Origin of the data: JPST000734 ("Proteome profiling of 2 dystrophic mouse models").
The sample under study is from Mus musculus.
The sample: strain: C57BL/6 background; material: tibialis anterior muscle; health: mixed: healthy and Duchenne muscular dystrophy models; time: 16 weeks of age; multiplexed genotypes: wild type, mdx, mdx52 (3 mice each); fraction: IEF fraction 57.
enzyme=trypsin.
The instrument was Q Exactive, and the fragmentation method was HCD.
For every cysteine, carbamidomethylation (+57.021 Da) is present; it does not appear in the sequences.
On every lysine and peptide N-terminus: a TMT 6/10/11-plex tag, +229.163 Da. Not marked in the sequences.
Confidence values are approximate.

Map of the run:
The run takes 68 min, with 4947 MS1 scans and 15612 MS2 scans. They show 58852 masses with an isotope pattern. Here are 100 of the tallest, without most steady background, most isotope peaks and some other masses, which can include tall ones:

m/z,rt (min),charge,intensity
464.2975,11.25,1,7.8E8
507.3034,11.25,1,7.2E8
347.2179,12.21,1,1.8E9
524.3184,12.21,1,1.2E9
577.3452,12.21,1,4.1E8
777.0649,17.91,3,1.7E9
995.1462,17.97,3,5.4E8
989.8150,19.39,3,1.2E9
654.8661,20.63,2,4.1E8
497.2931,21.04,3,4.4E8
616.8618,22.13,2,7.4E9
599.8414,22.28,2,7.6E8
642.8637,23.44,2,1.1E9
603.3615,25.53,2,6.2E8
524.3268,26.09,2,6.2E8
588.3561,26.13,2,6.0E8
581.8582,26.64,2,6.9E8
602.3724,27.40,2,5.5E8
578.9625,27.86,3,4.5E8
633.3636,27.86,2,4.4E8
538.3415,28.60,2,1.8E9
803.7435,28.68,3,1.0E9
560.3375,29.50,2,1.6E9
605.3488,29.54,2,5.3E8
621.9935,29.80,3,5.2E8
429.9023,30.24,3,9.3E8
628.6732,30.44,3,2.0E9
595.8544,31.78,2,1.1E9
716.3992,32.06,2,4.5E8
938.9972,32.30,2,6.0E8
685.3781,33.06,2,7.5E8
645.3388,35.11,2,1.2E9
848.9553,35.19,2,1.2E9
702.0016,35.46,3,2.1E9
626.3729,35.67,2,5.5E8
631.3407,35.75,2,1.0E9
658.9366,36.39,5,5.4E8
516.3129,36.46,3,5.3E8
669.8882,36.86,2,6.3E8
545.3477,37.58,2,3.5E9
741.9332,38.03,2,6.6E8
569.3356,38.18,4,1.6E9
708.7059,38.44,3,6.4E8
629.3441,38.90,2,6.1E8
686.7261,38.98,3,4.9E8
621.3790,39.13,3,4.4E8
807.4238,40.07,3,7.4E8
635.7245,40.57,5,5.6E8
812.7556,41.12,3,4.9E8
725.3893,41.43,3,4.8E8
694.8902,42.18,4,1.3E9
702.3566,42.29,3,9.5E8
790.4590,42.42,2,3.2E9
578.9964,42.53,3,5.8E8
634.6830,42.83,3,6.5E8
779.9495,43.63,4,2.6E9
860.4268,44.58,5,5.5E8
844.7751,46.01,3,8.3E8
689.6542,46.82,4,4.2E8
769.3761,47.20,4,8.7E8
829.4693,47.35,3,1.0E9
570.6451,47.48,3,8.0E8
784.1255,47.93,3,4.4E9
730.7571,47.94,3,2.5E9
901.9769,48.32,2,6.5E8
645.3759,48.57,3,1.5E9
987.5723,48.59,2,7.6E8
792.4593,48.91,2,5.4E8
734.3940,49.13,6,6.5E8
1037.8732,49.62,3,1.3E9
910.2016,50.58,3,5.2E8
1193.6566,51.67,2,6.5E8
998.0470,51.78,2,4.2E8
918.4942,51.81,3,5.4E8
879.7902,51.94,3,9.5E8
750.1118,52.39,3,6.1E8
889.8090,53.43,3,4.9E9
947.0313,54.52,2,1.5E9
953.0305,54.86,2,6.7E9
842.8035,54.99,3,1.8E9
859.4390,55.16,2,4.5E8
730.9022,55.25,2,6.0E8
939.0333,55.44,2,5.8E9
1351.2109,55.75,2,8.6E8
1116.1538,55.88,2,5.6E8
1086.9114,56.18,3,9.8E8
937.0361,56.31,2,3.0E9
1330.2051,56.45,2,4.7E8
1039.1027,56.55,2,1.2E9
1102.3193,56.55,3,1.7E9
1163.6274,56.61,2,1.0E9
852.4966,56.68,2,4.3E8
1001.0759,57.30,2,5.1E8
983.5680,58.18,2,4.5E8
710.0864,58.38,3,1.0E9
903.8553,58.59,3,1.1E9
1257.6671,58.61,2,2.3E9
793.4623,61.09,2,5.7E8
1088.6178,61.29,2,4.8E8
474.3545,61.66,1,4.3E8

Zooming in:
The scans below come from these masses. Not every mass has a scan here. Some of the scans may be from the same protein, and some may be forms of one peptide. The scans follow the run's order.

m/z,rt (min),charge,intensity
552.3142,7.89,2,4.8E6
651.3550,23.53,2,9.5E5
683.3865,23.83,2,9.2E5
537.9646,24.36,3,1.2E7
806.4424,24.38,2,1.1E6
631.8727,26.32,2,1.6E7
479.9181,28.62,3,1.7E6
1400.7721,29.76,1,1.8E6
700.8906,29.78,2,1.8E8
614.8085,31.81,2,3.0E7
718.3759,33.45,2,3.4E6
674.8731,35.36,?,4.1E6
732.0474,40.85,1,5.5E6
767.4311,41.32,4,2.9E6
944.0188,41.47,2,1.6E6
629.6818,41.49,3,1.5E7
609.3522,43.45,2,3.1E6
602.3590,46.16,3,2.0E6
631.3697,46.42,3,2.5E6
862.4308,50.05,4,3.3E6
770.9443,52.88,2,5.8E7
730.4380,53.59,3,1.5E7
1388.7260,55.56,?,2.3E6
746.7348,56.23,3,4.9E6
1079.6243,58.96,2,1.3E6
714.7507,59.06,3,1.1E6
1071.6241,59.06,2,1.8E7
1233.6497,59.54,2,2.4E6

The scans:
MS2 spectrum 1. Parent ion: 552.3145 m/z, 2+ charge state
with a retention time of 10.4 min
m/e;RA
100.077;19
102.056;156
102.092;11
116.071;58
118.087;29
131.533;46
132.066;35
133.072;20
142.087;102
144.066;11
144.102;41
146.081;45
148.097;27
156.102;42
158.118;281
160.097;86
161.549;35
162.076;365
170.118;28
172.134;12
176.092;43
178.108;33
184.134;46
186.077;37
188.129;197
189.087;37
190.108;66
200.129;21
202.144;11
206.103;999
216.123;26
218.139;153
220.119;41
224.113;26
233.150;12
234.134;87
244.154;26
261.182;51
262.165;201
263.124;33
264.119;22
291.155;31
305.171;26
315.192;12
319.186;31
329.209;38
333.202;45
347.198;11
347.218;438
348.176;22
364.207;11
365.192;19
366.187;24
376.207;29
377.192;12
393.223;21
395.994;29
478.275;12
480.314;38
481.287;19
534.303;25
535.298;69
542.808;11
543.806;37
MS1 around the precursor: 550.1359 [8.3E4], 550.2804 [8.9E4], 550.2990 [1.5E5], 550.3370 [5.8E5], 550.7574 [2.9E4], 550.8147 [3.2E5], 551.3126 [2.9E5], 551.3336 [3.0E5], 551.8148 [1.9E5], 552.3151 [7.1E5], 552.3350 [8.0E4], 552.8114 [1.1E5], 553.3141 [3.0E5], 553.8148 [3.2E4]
Assignments: no ion series assigned
Peptide matches: no reliable match

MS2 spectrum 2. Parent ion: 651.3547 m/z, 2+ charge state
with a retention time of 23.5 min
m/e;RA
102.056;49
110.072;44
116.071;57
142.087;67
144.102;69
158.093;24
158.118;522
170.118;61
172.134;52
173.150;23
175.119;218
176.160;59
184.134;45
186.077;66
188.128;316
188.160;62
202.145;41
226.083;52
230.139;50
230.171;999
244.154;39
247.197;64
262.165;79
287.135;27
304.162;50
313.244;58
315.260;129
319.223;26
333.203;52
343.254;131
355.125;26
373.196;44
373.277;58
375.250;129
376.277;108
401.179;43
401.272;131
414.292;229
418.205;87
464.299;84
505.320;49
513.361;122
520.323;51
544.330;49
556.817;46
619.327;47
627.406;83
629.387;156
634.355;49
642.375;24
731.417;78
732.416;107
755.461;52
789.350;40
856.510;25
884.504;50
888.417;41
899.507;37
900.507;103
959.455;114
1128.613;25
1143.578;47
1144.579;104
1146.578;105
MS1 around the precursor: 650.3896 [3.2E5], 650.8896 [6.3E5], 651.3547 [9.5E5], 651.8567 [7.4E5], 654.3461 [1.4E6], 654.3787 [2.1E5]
Assignments: 230.171 intact tag | 414.292 b2 | 175.119 y1 | 343.254 b1 | 315.260 a1 | 513.361 b3 | 959.455 y8 | 418.205 y3 | 627.406 b4 | 755.461 b5 | 884.504 b6 | 304.162 y2 | 102.056 imm. E | 401.179 y3-NH3 | 888.417 y7 | 789.350 y6 | 287.135 y2-NH3 | 856.510 a6 | 158.093 y1-NH3
Peptide matches: {"LAVNQENER": "99%"}

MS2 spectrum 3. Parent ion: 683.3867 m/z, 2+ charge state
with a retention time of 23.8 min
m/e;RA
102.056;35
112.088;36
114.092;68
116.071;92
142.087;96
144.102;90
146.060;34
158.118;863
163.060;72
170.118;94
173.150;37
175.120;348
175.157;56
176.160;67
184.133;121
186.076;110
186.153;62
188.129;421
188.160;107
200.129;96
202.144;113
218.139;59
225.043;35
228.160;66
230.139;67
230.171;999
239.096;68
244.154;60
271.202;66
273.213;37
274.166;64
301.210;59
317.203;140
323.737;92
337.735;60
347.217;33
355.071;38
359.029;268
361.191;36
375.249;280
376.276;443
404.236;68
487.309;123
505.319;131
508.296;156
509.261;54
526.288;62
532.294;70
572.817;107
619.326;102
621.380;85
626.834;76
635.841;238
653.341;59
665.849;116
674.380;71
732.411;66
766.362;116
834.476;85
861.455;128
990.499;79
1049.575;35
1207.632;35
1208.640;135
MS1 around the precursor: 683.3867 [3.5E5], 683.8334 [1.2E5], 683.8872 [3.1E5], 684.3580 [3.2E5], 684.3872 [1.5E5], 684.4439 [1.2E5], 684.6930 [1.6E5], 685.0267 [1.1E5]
Assignments: 230.171 intact tag | 376.276 y1 | 317.203 b1 | 505.319 y2 | 861.455 b6 | 487.309 y2-H2O | 619.326 b4 | 834.476 y5 | 990.499 b7 | 674.380 precursor-H2O²⁺ | 532.294 b3 | 404.236 b2 | 732.411 b5 | 102.056 imm. E | 1049.575 y7
Peptide matches: {"SSQSLEEK": "99%"}

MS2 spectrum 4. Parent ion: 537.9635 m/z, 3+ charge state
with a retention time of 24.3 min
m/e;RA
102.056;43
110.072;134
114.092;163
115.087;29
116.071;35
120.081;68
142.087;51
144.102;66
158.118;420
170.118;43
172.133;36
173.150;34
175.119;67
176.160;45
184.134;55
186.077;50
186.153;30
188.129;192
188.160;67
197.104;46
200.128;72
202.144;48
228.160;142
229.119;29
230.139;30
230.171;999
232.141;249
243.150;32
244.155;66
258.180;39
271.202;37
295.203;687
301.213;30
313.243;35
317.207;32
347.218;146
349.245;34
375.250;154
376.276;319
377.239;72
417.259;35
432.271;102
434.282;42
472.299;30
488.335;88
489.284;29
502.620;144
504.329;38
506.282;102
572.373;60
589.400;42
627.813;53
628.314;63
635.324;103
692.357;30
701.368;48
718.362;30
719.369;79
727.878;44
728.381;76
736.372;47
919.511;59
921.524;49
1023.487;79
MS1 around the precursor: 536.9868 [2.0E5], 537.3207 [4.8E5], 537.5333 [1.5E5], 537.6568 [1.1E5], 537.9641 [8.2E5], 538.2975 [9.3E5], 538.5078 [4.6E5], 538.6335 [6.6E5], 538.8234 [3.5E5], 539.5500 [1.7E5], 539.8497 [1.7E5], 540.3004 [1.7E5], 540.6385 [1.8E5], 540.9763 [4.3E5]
Assignments: no ion series assigned
Peptide matches: no reliable match

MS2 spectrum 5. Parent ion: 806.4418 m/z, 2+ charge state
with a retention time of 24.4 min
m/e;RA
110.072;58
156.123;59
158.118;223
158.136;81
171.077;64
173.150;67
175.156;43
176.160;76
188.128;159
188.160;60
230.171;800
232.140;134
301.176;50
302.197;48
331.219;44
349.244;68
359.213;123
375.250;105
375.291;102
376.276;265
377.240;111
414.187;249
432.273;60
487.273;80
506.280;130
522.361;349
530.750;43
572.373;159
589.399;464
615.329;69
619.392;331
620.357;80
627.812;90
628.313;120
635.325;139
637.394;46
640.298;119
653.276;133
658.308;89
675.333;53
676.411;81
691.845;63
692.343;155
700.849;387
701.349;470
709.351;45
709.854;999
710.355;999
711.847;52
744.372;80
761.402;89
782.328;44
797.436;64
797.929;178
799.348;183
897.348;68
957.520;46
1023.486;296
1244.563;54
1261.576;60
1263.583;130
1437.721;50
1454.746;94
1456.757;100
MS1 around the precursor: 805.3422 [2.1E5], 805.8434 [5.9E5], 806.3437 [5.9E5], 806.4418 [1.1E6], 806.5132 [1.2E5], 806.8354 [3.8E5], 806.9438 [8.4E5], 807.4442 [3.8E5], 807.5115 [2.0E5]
Assignments: no ion series assigned
Peptide matches: no confident match

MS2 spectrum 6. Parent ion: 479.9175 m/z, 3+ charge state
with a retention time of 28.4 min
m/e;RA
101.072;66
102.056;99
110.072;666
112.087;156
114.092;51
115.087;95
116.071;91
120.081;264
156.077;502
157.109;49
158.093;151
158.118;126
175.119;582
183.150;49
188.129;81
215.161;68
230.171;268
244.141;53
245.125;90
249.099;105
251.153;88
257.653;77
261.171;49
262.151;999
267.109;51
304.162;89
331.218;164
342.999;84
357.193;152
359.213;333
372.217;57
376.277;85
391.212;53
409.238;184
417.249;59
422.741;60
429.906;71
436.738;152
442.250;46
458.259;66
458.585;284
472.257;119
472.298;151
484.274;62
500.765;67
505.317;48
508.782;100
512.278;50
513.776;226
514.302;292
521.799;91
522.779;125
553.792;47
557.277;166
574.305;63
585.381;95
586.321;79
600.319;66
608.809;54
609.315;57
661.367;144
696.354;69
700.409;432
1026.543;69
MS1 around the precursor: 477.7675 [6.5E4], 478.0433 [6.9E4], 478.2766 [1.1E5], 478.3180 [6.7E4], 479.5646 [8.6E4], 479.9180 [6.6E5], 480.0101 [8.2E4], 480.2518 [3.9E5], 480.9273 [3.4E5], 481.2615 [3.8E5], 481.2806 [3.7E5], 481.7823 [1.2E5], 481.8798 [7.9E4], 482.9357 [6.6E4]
Assignments: 175.119 y1 | 359.213 b1 | 514.302 y4 | 458.585 precursor-CH4SO³⁺ | 230.171 intact tag | 120.081 imm. F | 409.238 y6²⁺ | 557.277 b3-CH4SO | 331.218 a1 | 112.087 imm. R-NH3 | 158.093 y1-NH3 | 661.367 y5 | 102.056 imm. E | 304.162 y2 | 257.653 y4²⁺ | 417.249 y3 | 157.109 y1-H2O | 442.250 b2-CH4SO
Peptide matches: {"EM[Oxidation]DRFPLER": "99%"}

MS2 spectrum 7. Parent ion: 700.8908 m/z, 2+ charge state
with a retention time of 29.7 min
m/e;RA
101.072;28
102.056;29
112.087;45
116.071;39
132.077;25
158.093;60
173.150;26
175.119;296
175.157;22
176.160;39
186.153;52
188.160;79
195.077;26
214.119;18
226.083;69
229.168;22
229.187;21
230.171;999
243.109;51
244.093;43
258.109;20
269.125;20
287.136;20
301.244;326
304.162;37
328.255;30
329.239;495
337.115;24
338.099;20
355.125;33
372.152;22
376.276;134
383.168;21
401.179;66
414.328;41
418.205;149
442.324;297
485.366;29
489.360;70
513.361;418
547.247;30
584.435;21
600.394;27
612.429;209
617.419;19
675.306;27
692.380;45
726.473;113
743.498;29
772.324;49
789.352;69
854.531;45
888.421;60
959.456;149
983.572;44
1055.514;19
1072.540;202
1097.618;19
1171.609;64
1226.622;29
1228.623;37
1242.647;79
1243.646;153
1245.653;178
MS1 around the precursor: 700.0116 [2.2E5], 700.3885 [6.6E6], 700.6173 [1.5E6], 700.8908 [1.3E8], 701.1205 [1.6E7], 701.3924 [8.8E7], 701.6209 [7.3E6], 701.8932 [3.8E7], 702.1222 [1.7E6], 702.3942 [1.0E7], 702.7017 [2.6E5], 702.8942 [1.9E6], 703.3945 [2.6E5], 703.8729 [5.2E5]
Compared with scan 2, this peptide measures about 99.07 Da heavier. Recurring here: that scan's y1, y2, y3, y6, y7 and y8. Shifted by that mass: that scan's b1 to 442.324 (b2 here), b2 to 513.361 (b3 here), b3 to 612.429 (b4 here), b4 to 726.473 (b5 here), b5 to 854.531 (b6 here).
Assignments: 230.171 intact tag | 329.239 b1 | 513.361 b3 | 301.244 a1 | 442.324 b2 | 175.119 y1 | 612.429 b4 | 1072.540 y9 | 418.205 y3 | 959.456 y8 | 726.473 b5 | 226.083 internal-EN-H2O | 789.352 y6 | 401.179 y3-NH3 | 888.421 y7 | 158.093 y1-NH3 | 243.109 internal-NQ | 772.324 y6-NH3 | 112.087 imm. R-NH3 | 692.380 precursor-NH3²⁺ | 854.531 b6 | 983.572 b7 | 244.093 internal-EN | 414.328 a2 | 304.162 y2 | 547.247 y4 | 102.056 imm. E | 485.366 a3 | 101.072 imm. Q | 675.306 y5 | 372.152 internal-NQE | 584.435 a4 | 287.136 y2-NH3 | 258.109 internal-QE | 1055.514 y9-NH3 | 1097.618 b8 | 214.119 internal-VN
Peptide matches: {"VLAVNQENER": "99%"}

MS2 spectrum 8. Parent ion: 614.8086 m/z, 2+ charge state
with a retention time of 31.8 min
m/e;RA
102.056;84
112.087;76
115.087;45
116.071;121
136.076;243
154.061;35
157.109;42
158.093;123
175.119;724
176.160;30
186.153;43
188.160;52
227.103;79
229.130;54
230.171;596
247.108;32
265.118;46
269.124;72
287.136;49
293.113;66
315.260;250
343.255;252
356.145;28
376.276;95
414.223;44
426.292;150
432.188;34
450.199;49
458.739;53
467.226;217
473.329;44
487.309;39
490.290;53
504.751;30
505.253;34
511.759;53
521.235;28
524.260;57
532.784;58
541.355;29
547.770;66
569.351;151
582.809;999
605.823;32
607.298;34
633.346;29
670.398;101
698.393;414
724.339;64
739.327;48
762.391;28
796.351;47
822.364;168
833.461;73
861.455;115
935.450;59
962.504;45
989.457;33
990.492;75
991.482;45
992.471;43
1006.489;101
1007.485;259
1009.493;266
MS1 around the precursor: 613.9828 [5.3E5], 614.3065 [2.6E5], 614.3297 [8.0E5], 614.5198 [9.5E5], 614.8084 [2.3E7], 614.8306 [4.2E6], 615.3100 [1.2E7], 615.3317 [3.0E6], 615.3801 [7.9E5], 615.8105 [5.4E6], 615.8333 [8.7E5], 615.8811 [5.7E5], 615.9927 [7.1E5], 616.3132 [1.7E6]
Assignments: 582.809 precursor-CH4SO²⁺ | 175.119 y1 | 230.171 intact tag | 698.393 b4-CH4SO | 343.255 b1 | 315.260 a1 | 136.076 imm. Y | 467.226 y3 | 822.364 y6-CH4SO | 569.351 b3-CH4SO | 426.292 b2-CH4SO | 158.093 y1-NH3 | 861.455 b5-CH4SO | 102.056 imm. E | 112.087 imm. R-NH3 | 490.290 b2 | 450.199 y3-NH3 | 287.136 y2-NH3 | 739.327 y5 | 157.109 y1-H2O | 633.346 b3 | 762.391 b4
Peptide matches: {"LM[Oxidation]E[Methyl]EYER": "80%", "LM[Oxidation]EE[Methyl]YER": "5%"}

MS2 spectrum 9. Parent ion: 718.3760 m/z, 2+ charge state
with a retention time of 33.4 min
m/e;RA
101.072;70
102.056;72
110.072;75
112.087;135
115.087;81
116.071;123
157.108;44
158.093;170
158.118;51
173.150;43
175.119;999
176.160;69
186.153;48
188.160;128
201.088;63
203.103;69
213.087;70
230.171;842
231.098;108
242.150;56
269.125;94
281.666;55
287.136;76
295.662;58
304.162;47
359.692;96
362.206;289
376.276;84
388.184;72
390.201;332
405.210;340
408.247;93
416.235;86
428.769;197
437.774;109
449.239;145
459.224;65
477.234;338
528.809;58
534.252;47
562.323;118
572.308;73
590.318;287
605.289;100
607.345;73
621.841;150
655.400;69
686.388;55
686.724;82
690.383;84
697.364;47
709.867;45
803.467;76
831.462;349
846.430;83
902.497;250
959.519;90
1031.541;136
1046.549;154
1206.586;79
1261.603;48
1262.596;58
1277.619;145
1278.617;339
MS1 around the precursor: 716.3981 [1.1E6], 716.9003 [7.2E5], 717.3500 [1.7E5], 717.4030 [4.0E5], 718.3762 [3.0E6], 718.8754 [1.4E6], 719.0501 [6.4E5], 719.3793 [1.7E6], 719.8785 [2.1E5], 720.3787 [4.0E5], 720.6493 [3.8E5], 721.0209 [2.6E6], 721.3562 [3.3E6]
Assignments: 175.119 y1 | 230.171 intact tag | 831.462 b5 | 405.210 y3 | 477.234 b2 | 390.201 b1 | 362.206 a1 | 590.318 b3 | 902.497 b6 | 158.093 y1-NH3 | 1046.549 y9 | 449.239 a2 | 1031.541 b7 | 112.087 imm. R-NH3 | 562.323 a3 | 231.098 internal-ET | 605.289 y5 | 359.692 y6²⁺ | 959.519 y8 | 846.430 y7 | 803.467 a5 | 287.136 y2-NH3 | 572.308 b3-H2O | 388.184 y3-NH3 | 102.056 imm. E | 213.087 internal-ET-H2O | 101.072 imm. Q | 203.103 internal-ET-CO | 459.224 b2-H2O | 201.088 internal-AE | 242.150 internal-LQ | 304.162 y2 | 534.252 y4 | 709.867 precursor-NH3²⁺ | 157.108 y1-H2O
Peptide matches: {"CSLQLAETER": "99%"}

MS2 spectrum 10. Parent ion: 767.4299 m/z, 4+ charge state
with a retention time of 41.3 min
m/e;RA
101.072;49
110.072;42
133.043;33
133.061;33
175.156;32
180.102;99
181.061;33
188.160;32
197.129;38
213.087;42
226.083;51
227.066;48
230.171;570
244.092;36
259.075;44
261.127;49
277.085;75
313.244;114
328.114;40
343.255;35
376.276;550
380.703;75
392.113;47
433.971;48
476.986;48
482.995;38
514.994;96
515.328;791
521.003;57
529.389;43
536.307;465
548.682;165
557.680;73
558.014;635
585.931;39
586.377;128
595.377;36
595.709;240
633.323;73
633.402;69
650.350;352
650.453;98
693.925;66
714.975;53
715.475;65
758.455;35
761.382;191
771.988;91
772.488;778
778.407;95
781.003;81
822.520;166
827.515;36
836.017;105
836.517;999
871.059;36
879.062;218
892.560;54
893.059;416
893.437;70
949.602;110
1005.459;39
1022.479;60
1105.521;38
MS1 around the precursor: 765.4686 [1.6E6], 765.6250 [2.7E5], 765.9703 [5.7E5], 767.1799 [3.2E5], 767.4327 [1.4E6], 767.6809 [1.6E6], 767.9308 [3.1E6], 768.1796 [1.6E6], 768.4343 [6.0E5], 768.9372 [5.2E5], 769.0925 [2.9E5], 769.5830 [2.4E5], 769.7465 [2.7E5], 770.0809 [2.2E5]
Assignments: 836.517 b8²⁺ | 515.328 b7³⁺ | 772.488 b7²⁺ | 558.014 b8³⁺ | 230.171 intact tag | 376.276 y1 | 536.307 y2 | 893.059 b9²⁺ | 650.350 y3 | 595.709 b9³⁺ | 761.382 y4-NH3 | 949.602 b10²⁺ | 650.453 b5²⁺ | 778.407 y4 | 277.085 internal-M[Oxidation]E | 633.323 y3-NH3 | 893.437 y5 | 633.402 b10³⁺ | 715.475 b6²⁺ iso1 | 1022.479 y6 | 714.975 b6²⁺ | 261.127 internal-IM[Oxidation] | 101.072 imm. Q | 433.971 b5³⁺ | 476.986 b6³⁺ | 392.113 internal-M[Oxidation]ED | 259.075 internal-M[Oxidation]E-H2O | 529.389 b3²⁺ | 585.931 b4²⁺ | 1105.521 y7-CH4SO | 244.092 internal-DQ | 827.515 b8-H2O²⁺ | 343.255 b1 | 133.043 imm. C(cam)
Peptide matches: {"LKKLEEDQIIM[Oxidation]EDQNCK": "99%"}

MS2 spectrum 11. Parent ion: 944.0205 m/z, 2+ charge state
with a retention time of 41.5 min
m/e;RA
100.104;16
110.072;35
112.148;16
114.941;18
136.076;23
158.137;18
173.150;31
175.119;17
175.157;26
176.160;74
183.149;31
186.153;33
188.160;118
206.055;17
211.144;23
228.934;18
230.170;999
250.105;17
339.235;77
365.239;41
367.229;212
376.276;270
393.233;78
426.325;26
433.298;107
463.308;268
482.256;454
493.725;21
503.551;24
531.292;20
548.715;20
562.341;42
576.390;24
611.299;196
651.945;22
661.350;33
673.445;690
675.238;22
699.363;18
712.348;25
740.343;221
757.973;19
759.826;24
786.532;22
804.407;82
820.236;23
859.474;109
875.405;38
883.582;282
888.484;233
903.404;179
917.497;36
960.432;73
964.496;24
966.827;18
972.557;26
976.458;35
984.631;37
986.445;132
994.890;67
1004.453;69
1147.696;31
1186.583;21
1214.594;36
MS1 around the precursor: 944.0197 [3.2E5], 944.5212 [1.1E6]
Assignments: 230.170 intact tag | 673.445 y4 | 482.256 b2 | 883.582 y6 | 376.276 y1 | 463.308 y2 | 740.343 b4 | 367.229 b1 | 611.299 b3 | 903.404 b5 | 986.445 b6-H2O | 339.235 a1 | 1004.453 b6 | 875.405 a5 | 984.631 y7 | 1214.594 b8 | 110.072 imm. H | 976.458 a6 | 183.149 internal-PL-CO | 1147.696 y8 | 712.348 a4 | 576.390 y3 | 211.144 internal-PL | 136.076 imm. Y | 786.532 y5 | 493.725 b6-H2O²⁺
Peptide matches: {"HDEEYTPLPLSK": "99%"}

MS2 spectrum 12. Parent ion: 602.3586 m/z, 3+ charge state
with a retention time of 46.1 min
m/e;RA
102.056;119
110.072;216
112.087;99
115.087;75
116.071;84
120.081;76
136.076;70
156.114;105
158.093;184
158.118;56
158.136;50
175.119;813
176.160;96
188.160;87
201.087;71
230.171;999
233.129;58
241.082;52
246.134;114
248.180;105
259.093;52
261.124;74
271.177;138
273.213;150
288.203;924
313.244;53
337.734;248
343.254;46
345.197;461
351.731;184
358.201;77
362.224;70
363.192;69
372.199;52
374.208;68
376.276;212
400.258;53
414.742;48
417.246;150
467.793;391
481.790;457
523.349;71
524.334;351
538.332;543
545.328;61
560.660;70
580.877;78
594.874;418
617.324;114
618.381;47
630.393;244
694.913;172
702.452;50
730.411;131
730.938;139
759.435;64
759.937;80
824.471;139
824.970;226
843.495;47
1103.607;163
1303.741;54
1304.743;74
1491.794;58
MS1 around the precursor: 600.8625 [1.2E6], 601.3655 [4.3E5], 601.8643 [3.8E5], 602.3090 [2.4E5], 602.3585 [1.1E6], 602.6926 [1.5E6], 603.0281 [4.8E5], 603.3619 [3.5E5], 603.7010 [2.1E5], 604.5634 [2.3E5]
Assignments: 230.171 intact tag | 288.203 y2 | 175.119 y1 | 538.332 b5²⁺ | 345.197 b1 | 481.790 b4²⁺ | 594.874 b6²⁺ | 630.393 b7²⁺ | 158.093 y1-NH3 | 351.731 b2²⁺ | 694.913 b8²⁺ | 1103.607 y9 | 417.246 y3 | 730.938 y10²⁺ | 271.177 y2-NH3 | 730.411 y6 | 102.056 imm. E | 617.324 y5 | 112.087 imm. R-NH3 | 759.937 b9²⁺ iso1 | 261.124 internal-PY | 201.087 internal-AE | 136.076 imm. Y | 374.208 internal-PYI | 759.435 b9²⁺ | 233.129 internal-PY-CO | 400.258 b3²⁺ | 259.093 internal-EE | 241.082 internal-EE-H2O | 702.452 b2 | 618.381 internal-KPY | 843.495 y7
Peptide matches: {"DKPYILAEELR": "99%"}

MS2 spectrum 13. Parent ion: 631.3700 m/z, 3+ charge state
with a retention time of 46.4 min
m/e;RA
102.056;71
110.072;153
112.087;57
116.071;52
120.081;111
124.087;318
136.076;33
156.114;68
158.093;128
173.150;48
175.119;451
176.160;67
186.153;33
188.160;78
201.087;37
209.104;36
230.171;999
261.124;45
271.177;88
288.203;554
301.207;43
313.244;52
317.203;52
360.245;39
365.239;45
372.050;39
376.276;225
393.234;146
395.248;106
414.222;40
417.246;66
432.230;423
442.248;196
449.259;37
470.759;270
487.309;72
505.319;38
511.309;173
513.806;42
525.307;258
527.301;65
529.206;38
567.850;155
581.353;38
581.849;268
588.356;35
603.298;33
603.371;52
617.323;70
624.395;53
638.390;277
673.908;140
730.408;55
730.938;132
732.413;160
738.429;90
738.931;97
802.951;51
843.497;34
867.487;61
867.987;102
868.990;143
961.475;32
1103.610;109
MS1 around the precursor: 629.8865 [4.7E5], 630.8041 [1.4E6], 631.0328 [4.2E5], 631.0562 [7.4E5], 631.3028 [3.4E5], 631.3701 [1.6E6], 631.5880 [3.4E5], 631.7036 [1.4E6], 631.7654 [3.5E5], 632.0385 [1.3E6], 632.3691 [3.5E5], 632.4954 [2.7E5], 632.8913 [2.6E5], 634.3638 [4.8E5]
Relative to scan 12, the neutral mass is about 87.03 Da heavier. Recurring here: that scan's y1, y2, y3, y5, y6, y7, y9 and y10²⁺. Shifted by that mass, divided by the ion's charge: scan 12's b1 to 432.230 (b2 here), b2²⁺ to 395.248 (b3²⁺ here), b4²⁺ to 525.307 (b5²⁺ here), b5²⁺ to 581.849 (b6²⁺ here), b6²⁺ to 638.390 (b7²⁺ here).
Assignments: 230.171 intact tag | 288.203 y2 | 175.119 y1 | 432.230 b2 | 638.390 b7²⁺ | 581.849 b6²⁺ | 525.307 b5²⁺ | 673.908 b8²⁺ | 730.938 y10²⁺ | 158.093 y1-NH3 | 1103.610 y9 | 395.248 b3²⁺ | 738.931 b9²⁺ iso1 | 738.429 b9²⁺ | 271.177 y2-NH3 | 102.056 imm. E | 617.323 y5 | 417.246 y3 | 112.087 imm. R-NH3 | 730.408 y6 | 317.203 b1 | 802.951 b10²⁺ | 261.124 internal-PY | 414.222 b2-H2O | 201.087 internal-AE | 843.497 y7 | 136.076 imm. Y
Peptide matches: {"SDKPYILAEELR": "99%"}

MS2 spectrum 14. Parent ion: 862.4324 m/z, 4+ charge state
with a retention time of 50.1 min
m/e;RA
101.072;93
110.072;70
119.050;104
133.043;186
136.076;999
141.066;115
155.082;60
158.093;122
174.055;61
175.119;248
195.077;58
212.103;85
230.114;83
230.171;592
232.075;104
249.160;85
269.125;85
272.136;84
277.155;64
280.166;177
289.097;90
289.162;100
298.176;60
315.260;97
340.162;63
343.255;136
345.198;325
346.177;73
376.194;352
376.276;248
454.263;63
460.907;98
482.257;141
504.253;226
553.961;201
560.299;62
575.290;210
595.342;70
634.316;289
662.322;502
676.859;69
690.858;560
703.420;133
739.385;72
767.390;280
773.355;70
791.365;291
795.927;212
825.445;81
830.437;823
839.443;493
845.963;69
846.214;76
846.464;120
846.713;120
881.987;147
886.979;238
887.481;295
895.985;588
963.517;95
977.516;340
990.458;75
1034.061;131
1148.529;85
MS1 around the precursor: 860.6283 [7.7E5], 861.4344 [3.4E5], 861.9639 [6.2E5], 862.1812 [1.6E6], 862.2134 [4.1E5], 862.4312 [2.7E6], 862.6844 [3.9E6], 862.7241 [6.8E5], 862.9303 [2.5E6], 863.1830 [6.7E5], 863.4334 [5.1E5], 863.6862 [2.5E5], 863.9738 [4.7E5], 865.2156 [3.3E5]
Assignments: 136.076 imm. Y | 830.437 b13-H2O²⁺ | 230.171 intact tag | 895.985 b14²⁺ | 690.858 b10²⁺ | 662.322 y6 | 839.443 b13²⁺ | 376.194 y3 | 977.516 b15²⁺ | 345.198 b1 | 887.481 b14-H2O²⁺ iso1 | 791.365 y7 | 634.316 b9²⁺ | 767.390 b5 | 175.119 y1 | 886.979 b14-H2O²⁺ | 504.253 y4 | 795.927 b12²⁺ | 575.290 y5 | 133.043 imm. C(cam) | 482.257 b2 | 1034.061 b16²⁺ | 158.093 y1-NH3 | 232.075 internal-CA | 289.162 y2 | 460.907 b10³⁺ | 101.072 imm. Q | 289.097 internal-CAG | 212.103 internal-TQ-H2O | 249.160 internal-LY-CO | 1148.529 y11 | 272.136 y2-NH3 | 230.114 internal-TQ | 990.458 y9 | 739.385 b11²⁺ | 773.355 y7-H2O | 110.072 imm. H | 595.342 b3 | 277.155 internal-LY | 454.263 a2 | 298.176 b3²⁺
Peptide matches: {"DHLGDNRTELPLSLYLCAGTQAESAQSNR picked at isotope +1": "99%"}

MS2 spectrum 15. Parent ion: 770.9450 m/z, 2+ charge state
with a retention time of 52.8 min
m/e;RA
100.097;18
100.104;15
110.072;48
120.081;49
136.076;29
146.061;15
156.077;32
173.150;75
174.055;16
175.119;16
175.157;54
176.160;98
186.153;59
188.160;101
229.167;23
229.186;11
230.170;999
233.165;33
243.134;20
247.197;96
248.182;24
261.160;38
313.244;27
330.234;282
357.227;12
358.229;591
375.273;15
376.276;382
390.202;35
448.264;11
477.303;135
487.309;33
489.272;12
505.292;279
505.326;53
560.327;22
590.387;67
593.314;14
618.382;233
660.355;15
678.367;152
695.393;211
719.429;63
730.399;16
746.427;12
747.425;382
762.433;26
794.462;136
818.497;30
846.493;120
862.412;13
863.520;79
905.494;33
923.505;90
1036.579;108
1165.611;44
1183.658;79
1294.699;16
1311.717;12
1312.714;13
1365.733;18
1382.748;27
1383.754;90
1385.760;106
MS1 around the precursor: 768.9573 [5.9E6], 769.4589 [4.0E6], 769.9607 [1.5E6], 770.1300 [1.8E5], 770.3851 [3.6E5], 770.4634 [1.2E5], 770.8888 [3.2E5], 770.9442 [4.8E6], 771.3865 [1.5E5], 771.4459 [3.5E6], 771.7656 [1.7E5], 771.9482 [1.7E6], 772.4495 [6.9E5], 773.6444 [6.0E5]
Assignments: 230.170 intact tag | 358.229 b1 | 376.276 y1 | 747.425 b4 | 330.234 a1 | 505.292 b2 | 618.382 b3 | 695.393 y3 | 678.367 y3-NH3 | 794.462 y4 | 477.303 a2 | 846.493 b5 | 923.505 y5 | 1183.658 y7 | 590.387 a3 | 719.429 a4 | 120.081 imm. F | 1165.611 b7 | 261.160 internal-FL | 390.202 internal-FLE | 233.165 internal-FL-CO | 905.494 y5-H2O | 487.309 y2-H2O | 818.497 a5 | 762.433 precursor-NH3²⁺ | 243.134 internal-LE | 730.399 b4-NH3 | 489.272 internal-FLEV
Peptide matches: {"QFLEVW[Trp->Kynurenin]EK": "90%"}

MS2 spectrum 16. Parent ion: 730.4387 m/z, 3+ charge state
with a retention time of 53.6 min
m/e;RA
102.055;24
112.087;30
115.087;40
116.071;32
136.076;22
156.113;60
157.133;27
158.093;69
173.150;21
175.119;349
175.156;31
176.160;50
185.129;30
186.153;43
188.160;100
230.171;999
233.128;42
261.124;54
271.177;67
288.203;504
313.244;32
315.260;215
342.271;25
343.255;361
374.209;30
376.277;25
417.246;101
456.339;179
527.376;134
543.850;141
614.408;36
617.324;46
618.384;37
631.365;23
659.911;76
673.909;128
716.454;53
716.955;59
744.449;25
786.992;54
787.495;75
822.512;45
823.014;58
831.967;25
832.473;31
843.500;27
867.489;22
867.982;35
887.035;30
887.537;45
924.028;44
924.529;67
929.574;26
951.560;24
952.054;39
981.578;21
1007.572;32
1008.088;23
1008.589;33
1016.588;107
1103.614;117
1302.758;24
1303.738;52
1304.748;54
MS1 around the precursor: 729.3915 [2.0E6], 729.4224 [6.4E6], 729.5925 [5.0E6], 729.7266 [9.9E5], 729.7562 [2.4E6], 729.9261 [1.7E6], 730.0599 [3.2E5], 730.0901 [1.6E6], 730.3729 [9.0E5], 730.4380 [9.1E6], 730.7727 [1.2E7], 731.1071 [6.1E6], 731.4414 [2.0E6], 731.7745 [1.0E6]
Against scan 13, this peptide measures about 297.21 Da heavier. Shared peaks include that scan's y1, y2, y3, y5, y7 and y9. Moved by the same mass, divided by the ion's charge: scan 13's b1 to 614.408 (b4 here), b3²⁺ to 543.850 (b6²⁺ here), b5²⁺ to 673.909 (b8²⁺ here), b7²⁺ to 786.992 (b10²⁺ here), b8²⁺ to 822.512 (b11²⁺ here).
Assignments: 230.171 intact tag | 288.203 y2 | 343.255 b1 | 175.119 y1 | 315.260 a1 | 456.339 b2 | 543.850 b6²⁺ | 527.376 b3 | 673.909 b8²⁺ | 1103.614 y9 | 417.246 y3 | 787.495 b10²⁺ iso1 | 158.093 y1-NH3 | 271.177 y2-NH3 | 924.529 y14²⁺ iso1 | 823.014 b11²⁺ iso1 | 786.992 b10²⁺ | 261.124 internal-PY | 617.324 y5 | 822.512 b11²⁺ | 887.537 b12²⁺ iso1 | 924.028 y14²⁺ | 233.128 internal-PY-CO | 952.054 b13²⁺ iso1 | 618.384 internal-KPY | 614.408 b4 | 1008.589 b14²⁺ iso1 | 832.473 y12²⁺ iso1 | 185.129 internal-LA | 887.035 b12²⁺ | 374.209 internal-PYI | 112.087 imm. R-NH3 | 157.133 internal-LA-CO | 843.500 y7 | 831.967 y12²⁺ | 102.055 imm. E | 951.560 b13²⁺ | 631.365 internal-ASDK | 1008.088 b14²⁺ | 867.489 y13²⁺ | 136.076 imm. Y
Peptide matches: {"ILASDKPYILAEELR": "99%"}

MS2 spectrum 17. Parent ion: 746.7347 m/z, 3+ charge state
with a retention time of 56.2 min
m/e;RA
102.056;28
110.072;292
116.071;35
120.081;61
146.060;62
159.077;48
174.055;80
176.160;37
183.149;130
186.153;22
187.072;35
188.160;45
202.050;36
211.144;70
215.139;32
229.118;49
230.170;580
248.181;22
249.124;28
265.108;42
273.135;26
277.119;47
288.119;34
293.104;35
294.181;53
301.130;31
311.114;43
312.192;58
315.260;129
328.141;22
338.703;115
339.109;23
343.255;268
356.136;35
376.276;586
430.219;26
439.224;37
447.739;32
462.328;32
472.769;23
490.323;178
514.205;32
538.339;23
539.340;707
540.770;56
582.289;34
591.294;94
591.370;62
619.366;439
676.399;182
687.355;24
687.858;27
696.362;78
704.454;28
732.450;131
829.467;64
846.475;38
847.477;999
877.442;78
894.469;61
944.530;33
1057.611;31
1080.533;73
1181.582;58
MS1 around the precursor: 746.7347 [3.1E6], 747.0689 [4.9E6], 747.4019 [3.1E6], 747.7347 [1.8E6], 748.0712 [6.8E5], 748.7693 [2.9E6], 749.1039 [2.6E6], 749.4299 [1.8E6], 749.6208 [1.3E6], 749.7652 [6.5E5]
Assignments: 847.477 b5 | 539.340 y2 | 376.276 y1 | 230.170 intact tag | 619.366 b3 | 110.072 imm. H | 343.255 b1 | 676.399 y3 | 490.323 b2 | 732.450 b4 | 183.149 internal-PL-CO | 315.260 a1 | 338.703 y3²⁺ | 591.294 y7²⁺ | 877.442 y4-NH3 | 696.362 y9²⁺ | 1080.533 y6 | 211.144 internal-PL | 829.467 b5-H2O | 591.370 a3 | 120.081 imm. F | 894.469 y4 | 312.192 internal-PLT | 1181.582 y7 | 540.770 y6²⁺ | 294.181 internal-PLT-H2O | 229.118 internal-LD | 159.077 internal-TG | 277.119 internal-FE | 439.224 y4-NH3²⁺ | 187.072 internal-GE | 356.136 internal-W[Dioxidation]H | 288.119 internal-TGE | 582.289 y7-H2O²⁺ | 944.530 b6 | 462.328 a2 | 447.739 y4²⁺ | 215.139 internal-LT | 1057.611 b7 | 301.130 internal-HY | 102.056 imm. E | 249.124 internal-FE-CO | 704.454 a4 | 687.858 y9-H2O²⁺ iso1 | 273.135 internal-HY-CO | 687.355 y9-H2O²⁺ | 328.141 internal-W[Dioxidation]H-CO
Peptide matches: {"LFELDPLTGEW[Dioxidation]HYK": "90%"}

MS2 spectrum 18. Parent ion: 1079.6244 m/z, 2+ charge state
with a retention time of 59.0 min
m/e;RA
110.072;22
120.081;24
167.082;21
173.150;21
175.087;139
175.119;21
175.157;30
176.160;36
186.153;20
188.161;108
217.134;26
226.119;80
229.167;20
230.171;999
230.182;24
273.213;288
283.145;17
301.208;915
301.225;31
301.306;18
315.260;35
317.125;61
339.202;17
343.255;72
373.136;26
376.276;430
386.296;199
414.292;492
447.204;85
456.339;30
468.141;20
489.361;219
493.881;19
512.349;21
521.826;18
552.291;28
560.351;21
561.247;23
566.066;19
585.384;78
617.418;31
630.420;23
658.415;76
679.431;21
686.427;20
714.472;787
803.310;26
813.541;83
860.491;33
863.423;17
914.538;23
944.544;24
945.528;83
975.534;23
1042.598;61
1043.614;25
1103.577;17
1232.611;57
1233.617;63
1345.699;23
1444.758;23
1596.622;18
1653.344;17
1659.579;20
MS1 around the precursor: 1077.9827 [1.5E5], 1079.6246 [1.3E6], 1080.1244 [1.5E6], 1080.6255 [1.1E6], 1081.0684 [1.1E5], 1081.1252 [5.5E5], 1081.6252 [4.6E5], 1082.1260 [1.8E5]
Assignments: 230.171 intact tag | 301.208 b1 | 714.472 y4 | 414.292 b2 | 376.276 y1 | 273.213 a1 | 489.361 y2 | 386.296 a2 | 447.204 internal-PFW[Oxidation] | 813.541 y5 | 226.119 internal-PQ | 658.415 b4 | 1233.617 b8 iso1 | 317.125 internal-W[Oxidation]N | 1232.611 b8 | 860.491 b5 | 617.418 y3 | 373.136 internal-NEE | 120.081 imm. F | 1444.758 b10 | 1345.699 b9 | 630.420 a4 | 561.247 internal-PFW[Oxidation]N | 339.202 internal-PQI | 1103.577 b7
Peptide matches: {"ALPFW[Oxidation]NEEIVPQIK": "75%", "another sequence or form": "25%"}

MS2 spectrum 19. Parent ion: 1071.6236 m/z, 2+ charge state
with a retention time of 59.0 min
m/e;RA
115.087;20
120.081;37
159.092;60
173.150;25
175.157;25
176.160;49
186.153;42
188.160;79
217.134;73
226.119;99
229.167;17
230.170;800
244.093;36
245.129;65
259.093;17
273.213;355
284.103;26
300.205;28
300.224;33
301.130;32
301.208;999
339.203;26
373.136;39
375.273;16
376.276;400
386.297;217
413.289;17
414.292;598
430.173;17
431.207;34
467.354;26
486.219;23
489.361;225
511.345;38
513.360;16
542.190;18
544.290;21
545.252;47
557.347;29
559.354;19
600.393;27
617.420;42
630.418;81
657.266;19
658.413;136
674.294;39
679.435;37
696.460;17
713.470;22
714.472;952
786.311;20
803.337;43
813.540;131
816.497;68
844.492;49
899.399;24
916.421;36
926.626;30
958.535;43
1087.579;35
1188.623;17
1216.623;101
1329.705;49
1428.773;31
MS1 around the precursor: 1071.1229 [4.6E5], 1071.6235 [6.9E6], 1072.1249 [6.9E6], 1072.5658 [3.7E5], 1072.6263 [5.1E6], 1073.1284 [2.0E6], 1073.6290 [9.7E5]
Assignments: 301.208 b1 | 714.472 y4 | 230.170 intact tag | 414.292 b2 | 376.276 y1 | 273.213 a1 | 489.361 y2 | 386.297 a2 | 658.413 b4 | 813.540 y5 | 1216.623 b8 | 226.119 internal-PQ | 630.418 a4 | 217.134 internal-PF-CO | 816.497 a5 | 245.129 internal-PF | 159.092 imm. W | 844.492 b5 | 1329.705 b9 | 545.252 internal-PFWN | 803.337 internal-PFWNEE | 958.535 b6 | 617.420 y3 | 373.136 internal-NEE | 674.294 internal-PFWNE | 511.345 b3 | 120.081 imm. F | 244.093 internal-NE | 1087.579 b7 | 431.207 internal-PFW | 301.130 internal-WN | 1428.773 b10 | 926.626 y6 | 600.393 y3-NH3 | 339.203 internal-PQI | 486.219 internal-NEEI | 544.290 internal-LPFW | 1188.623 a8 | 259.093 internal-EE | 696.460 y4-H2O | 430.173 internal-WNE
Peptide matches: {"ALPFWNEEIVPQIK": "99%"}

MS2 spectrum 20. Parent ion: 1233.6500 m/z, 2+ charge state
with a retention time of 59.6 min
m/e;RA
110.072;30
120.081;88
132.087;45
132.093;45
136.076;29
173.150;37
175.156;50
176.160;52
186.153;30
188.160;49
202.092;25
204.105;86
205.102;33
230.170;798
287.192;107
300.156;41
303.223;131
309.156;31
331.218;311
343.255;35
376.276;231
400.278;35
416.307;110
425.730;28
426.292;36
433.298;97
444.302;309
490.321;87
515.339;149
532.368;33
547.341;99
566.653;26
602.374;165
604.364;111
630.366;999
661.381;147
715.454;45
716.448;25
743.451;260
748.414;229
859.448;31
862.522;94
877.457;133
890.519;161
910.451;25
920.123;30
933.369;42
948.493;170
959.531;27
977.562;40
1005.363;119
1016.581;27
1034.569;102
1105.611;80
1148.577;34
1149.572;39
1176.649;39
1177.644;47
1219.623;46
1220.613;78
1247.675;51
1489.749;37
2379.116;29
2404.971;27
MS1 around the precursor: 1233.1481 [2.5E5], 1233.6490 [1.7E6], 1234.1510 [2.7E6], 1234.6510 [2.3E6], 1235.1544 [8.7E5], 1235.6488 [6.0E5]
Assignments: 630.366 b4 | 230.170 intact tag | 331.218 b1 | 444.302 b2 | 743.451 b5 | 376.276 y1 | 748.414 y7 | 948.493 y9 | 602.374 a4 | 890.519 b6 | 515.339 b3 | 661.381 y6 | 877.457 y8 | 303.223 a1 | 604.364 y5 | 416.307 a2 | 1034.569 b8 | 547.341 y4 | 433.298 y2 | 862.522 a6 | 120.081 imm. F | 490.321 y3 | 1105.611 b9 | 1247.675 b11 | 1177.644 b10 iso1 | 1219.623 y12 | 715.454 a5 | 300.156 internal-LAD | 1176.649 b10 | 1149.572 y11 iso1 | 1489.749 y16 | 426.292 b2-H2O | 1148.577 y11 | 859.448 y8-H2O | 959.531 b7-H2O | 910.451 y19-NH3²⁺
Peptide matches: {"TLADLFSGAAAAAEAESGGGGGK": "75%", "another sequence or form": "25%"}

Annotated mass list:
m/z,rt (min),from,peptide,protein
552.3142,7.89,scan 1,unknown,-
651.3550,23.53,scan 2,LAVNQENER,Actn2
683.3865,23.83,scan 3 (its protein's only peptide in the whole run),SSQSLEEK,Acin1 (rests on one peptide)
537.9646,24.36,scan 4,unknown,-
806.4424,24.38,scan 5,unknown,-
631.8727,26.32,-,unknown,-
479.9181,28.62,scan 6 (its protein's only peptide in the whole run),EM[Oxidation]DRFPLER,Mical2 (rests on one peptide)
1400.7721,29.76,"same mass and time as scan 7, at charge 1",VLAVNQENER,Actn2
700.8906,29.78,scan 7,VLAVNQENER,Actn2
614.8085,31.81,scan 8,LM[Oxidation]E[Methyl]EYER (site uncertain),Actn2
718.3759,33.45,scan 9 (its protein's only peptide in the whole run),CSLQLAETER,Ndufaf5 (rests on one peptide)
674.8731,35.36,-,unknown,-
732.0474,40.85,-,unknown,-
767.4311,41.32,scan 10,LKKLEEDQIIM[Oxidation]EDQNCK,Myh9
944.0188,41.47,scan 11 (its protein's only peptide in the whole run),HDEEYTPLPLSK,Plaat3 (rests on one peptide)
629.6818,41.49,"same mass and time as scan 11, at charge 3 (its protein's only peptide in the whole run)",HDEEYTPLPLSK,Plaat3 (rests on one peptide)
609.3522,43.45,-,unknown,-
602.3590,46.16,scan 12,DKPYILAEELR,Actn2
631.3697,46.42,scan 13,SDKPYILAEELR,Actn2
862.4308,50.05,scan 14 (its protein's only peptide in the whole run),DHLGDNRTELPLSLYLCAGTQAESAQSNR picked at isotope +1,Grwd1 (rests on one peptide)
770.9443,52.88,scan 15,QFLEVW[Trp->Kynurenin]EK,Apeh
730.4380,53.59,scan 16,ILASDKPYILAEELR,Actn2
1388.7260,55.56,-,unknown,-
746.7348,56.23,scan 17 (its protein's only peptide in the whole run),LFELDPLTGEW[Dioxidation]HYK,Osbpl8 (rests on one peptide)
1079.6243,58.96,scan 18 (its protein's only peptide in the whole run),ALPFW[Oxidation]NEEIVPQIK (uncertain),"Pgam1, if the peptide is right (rests on one peptide)"
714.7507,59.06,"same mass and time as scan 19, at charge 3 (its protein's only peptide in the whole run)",ALPFWNEEIVPQIK,Pgam1 (rests on one peptide)
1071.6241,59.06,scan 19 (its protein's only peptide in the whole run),ALPFWNEEIVPQIK,Pgam1 (rests on one peptide)
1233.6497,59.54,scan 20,TLADLFSGAAAAAEAESGGGGGK (uncertain),-

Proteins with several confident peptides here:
- Scans 2, 7, 8, 12, 13 and 16: 6 peptides of Alpha-actinin-2 (Actn2, Q9JI91). These scans cover residues 272-288 and 837-851 of its 894 residues.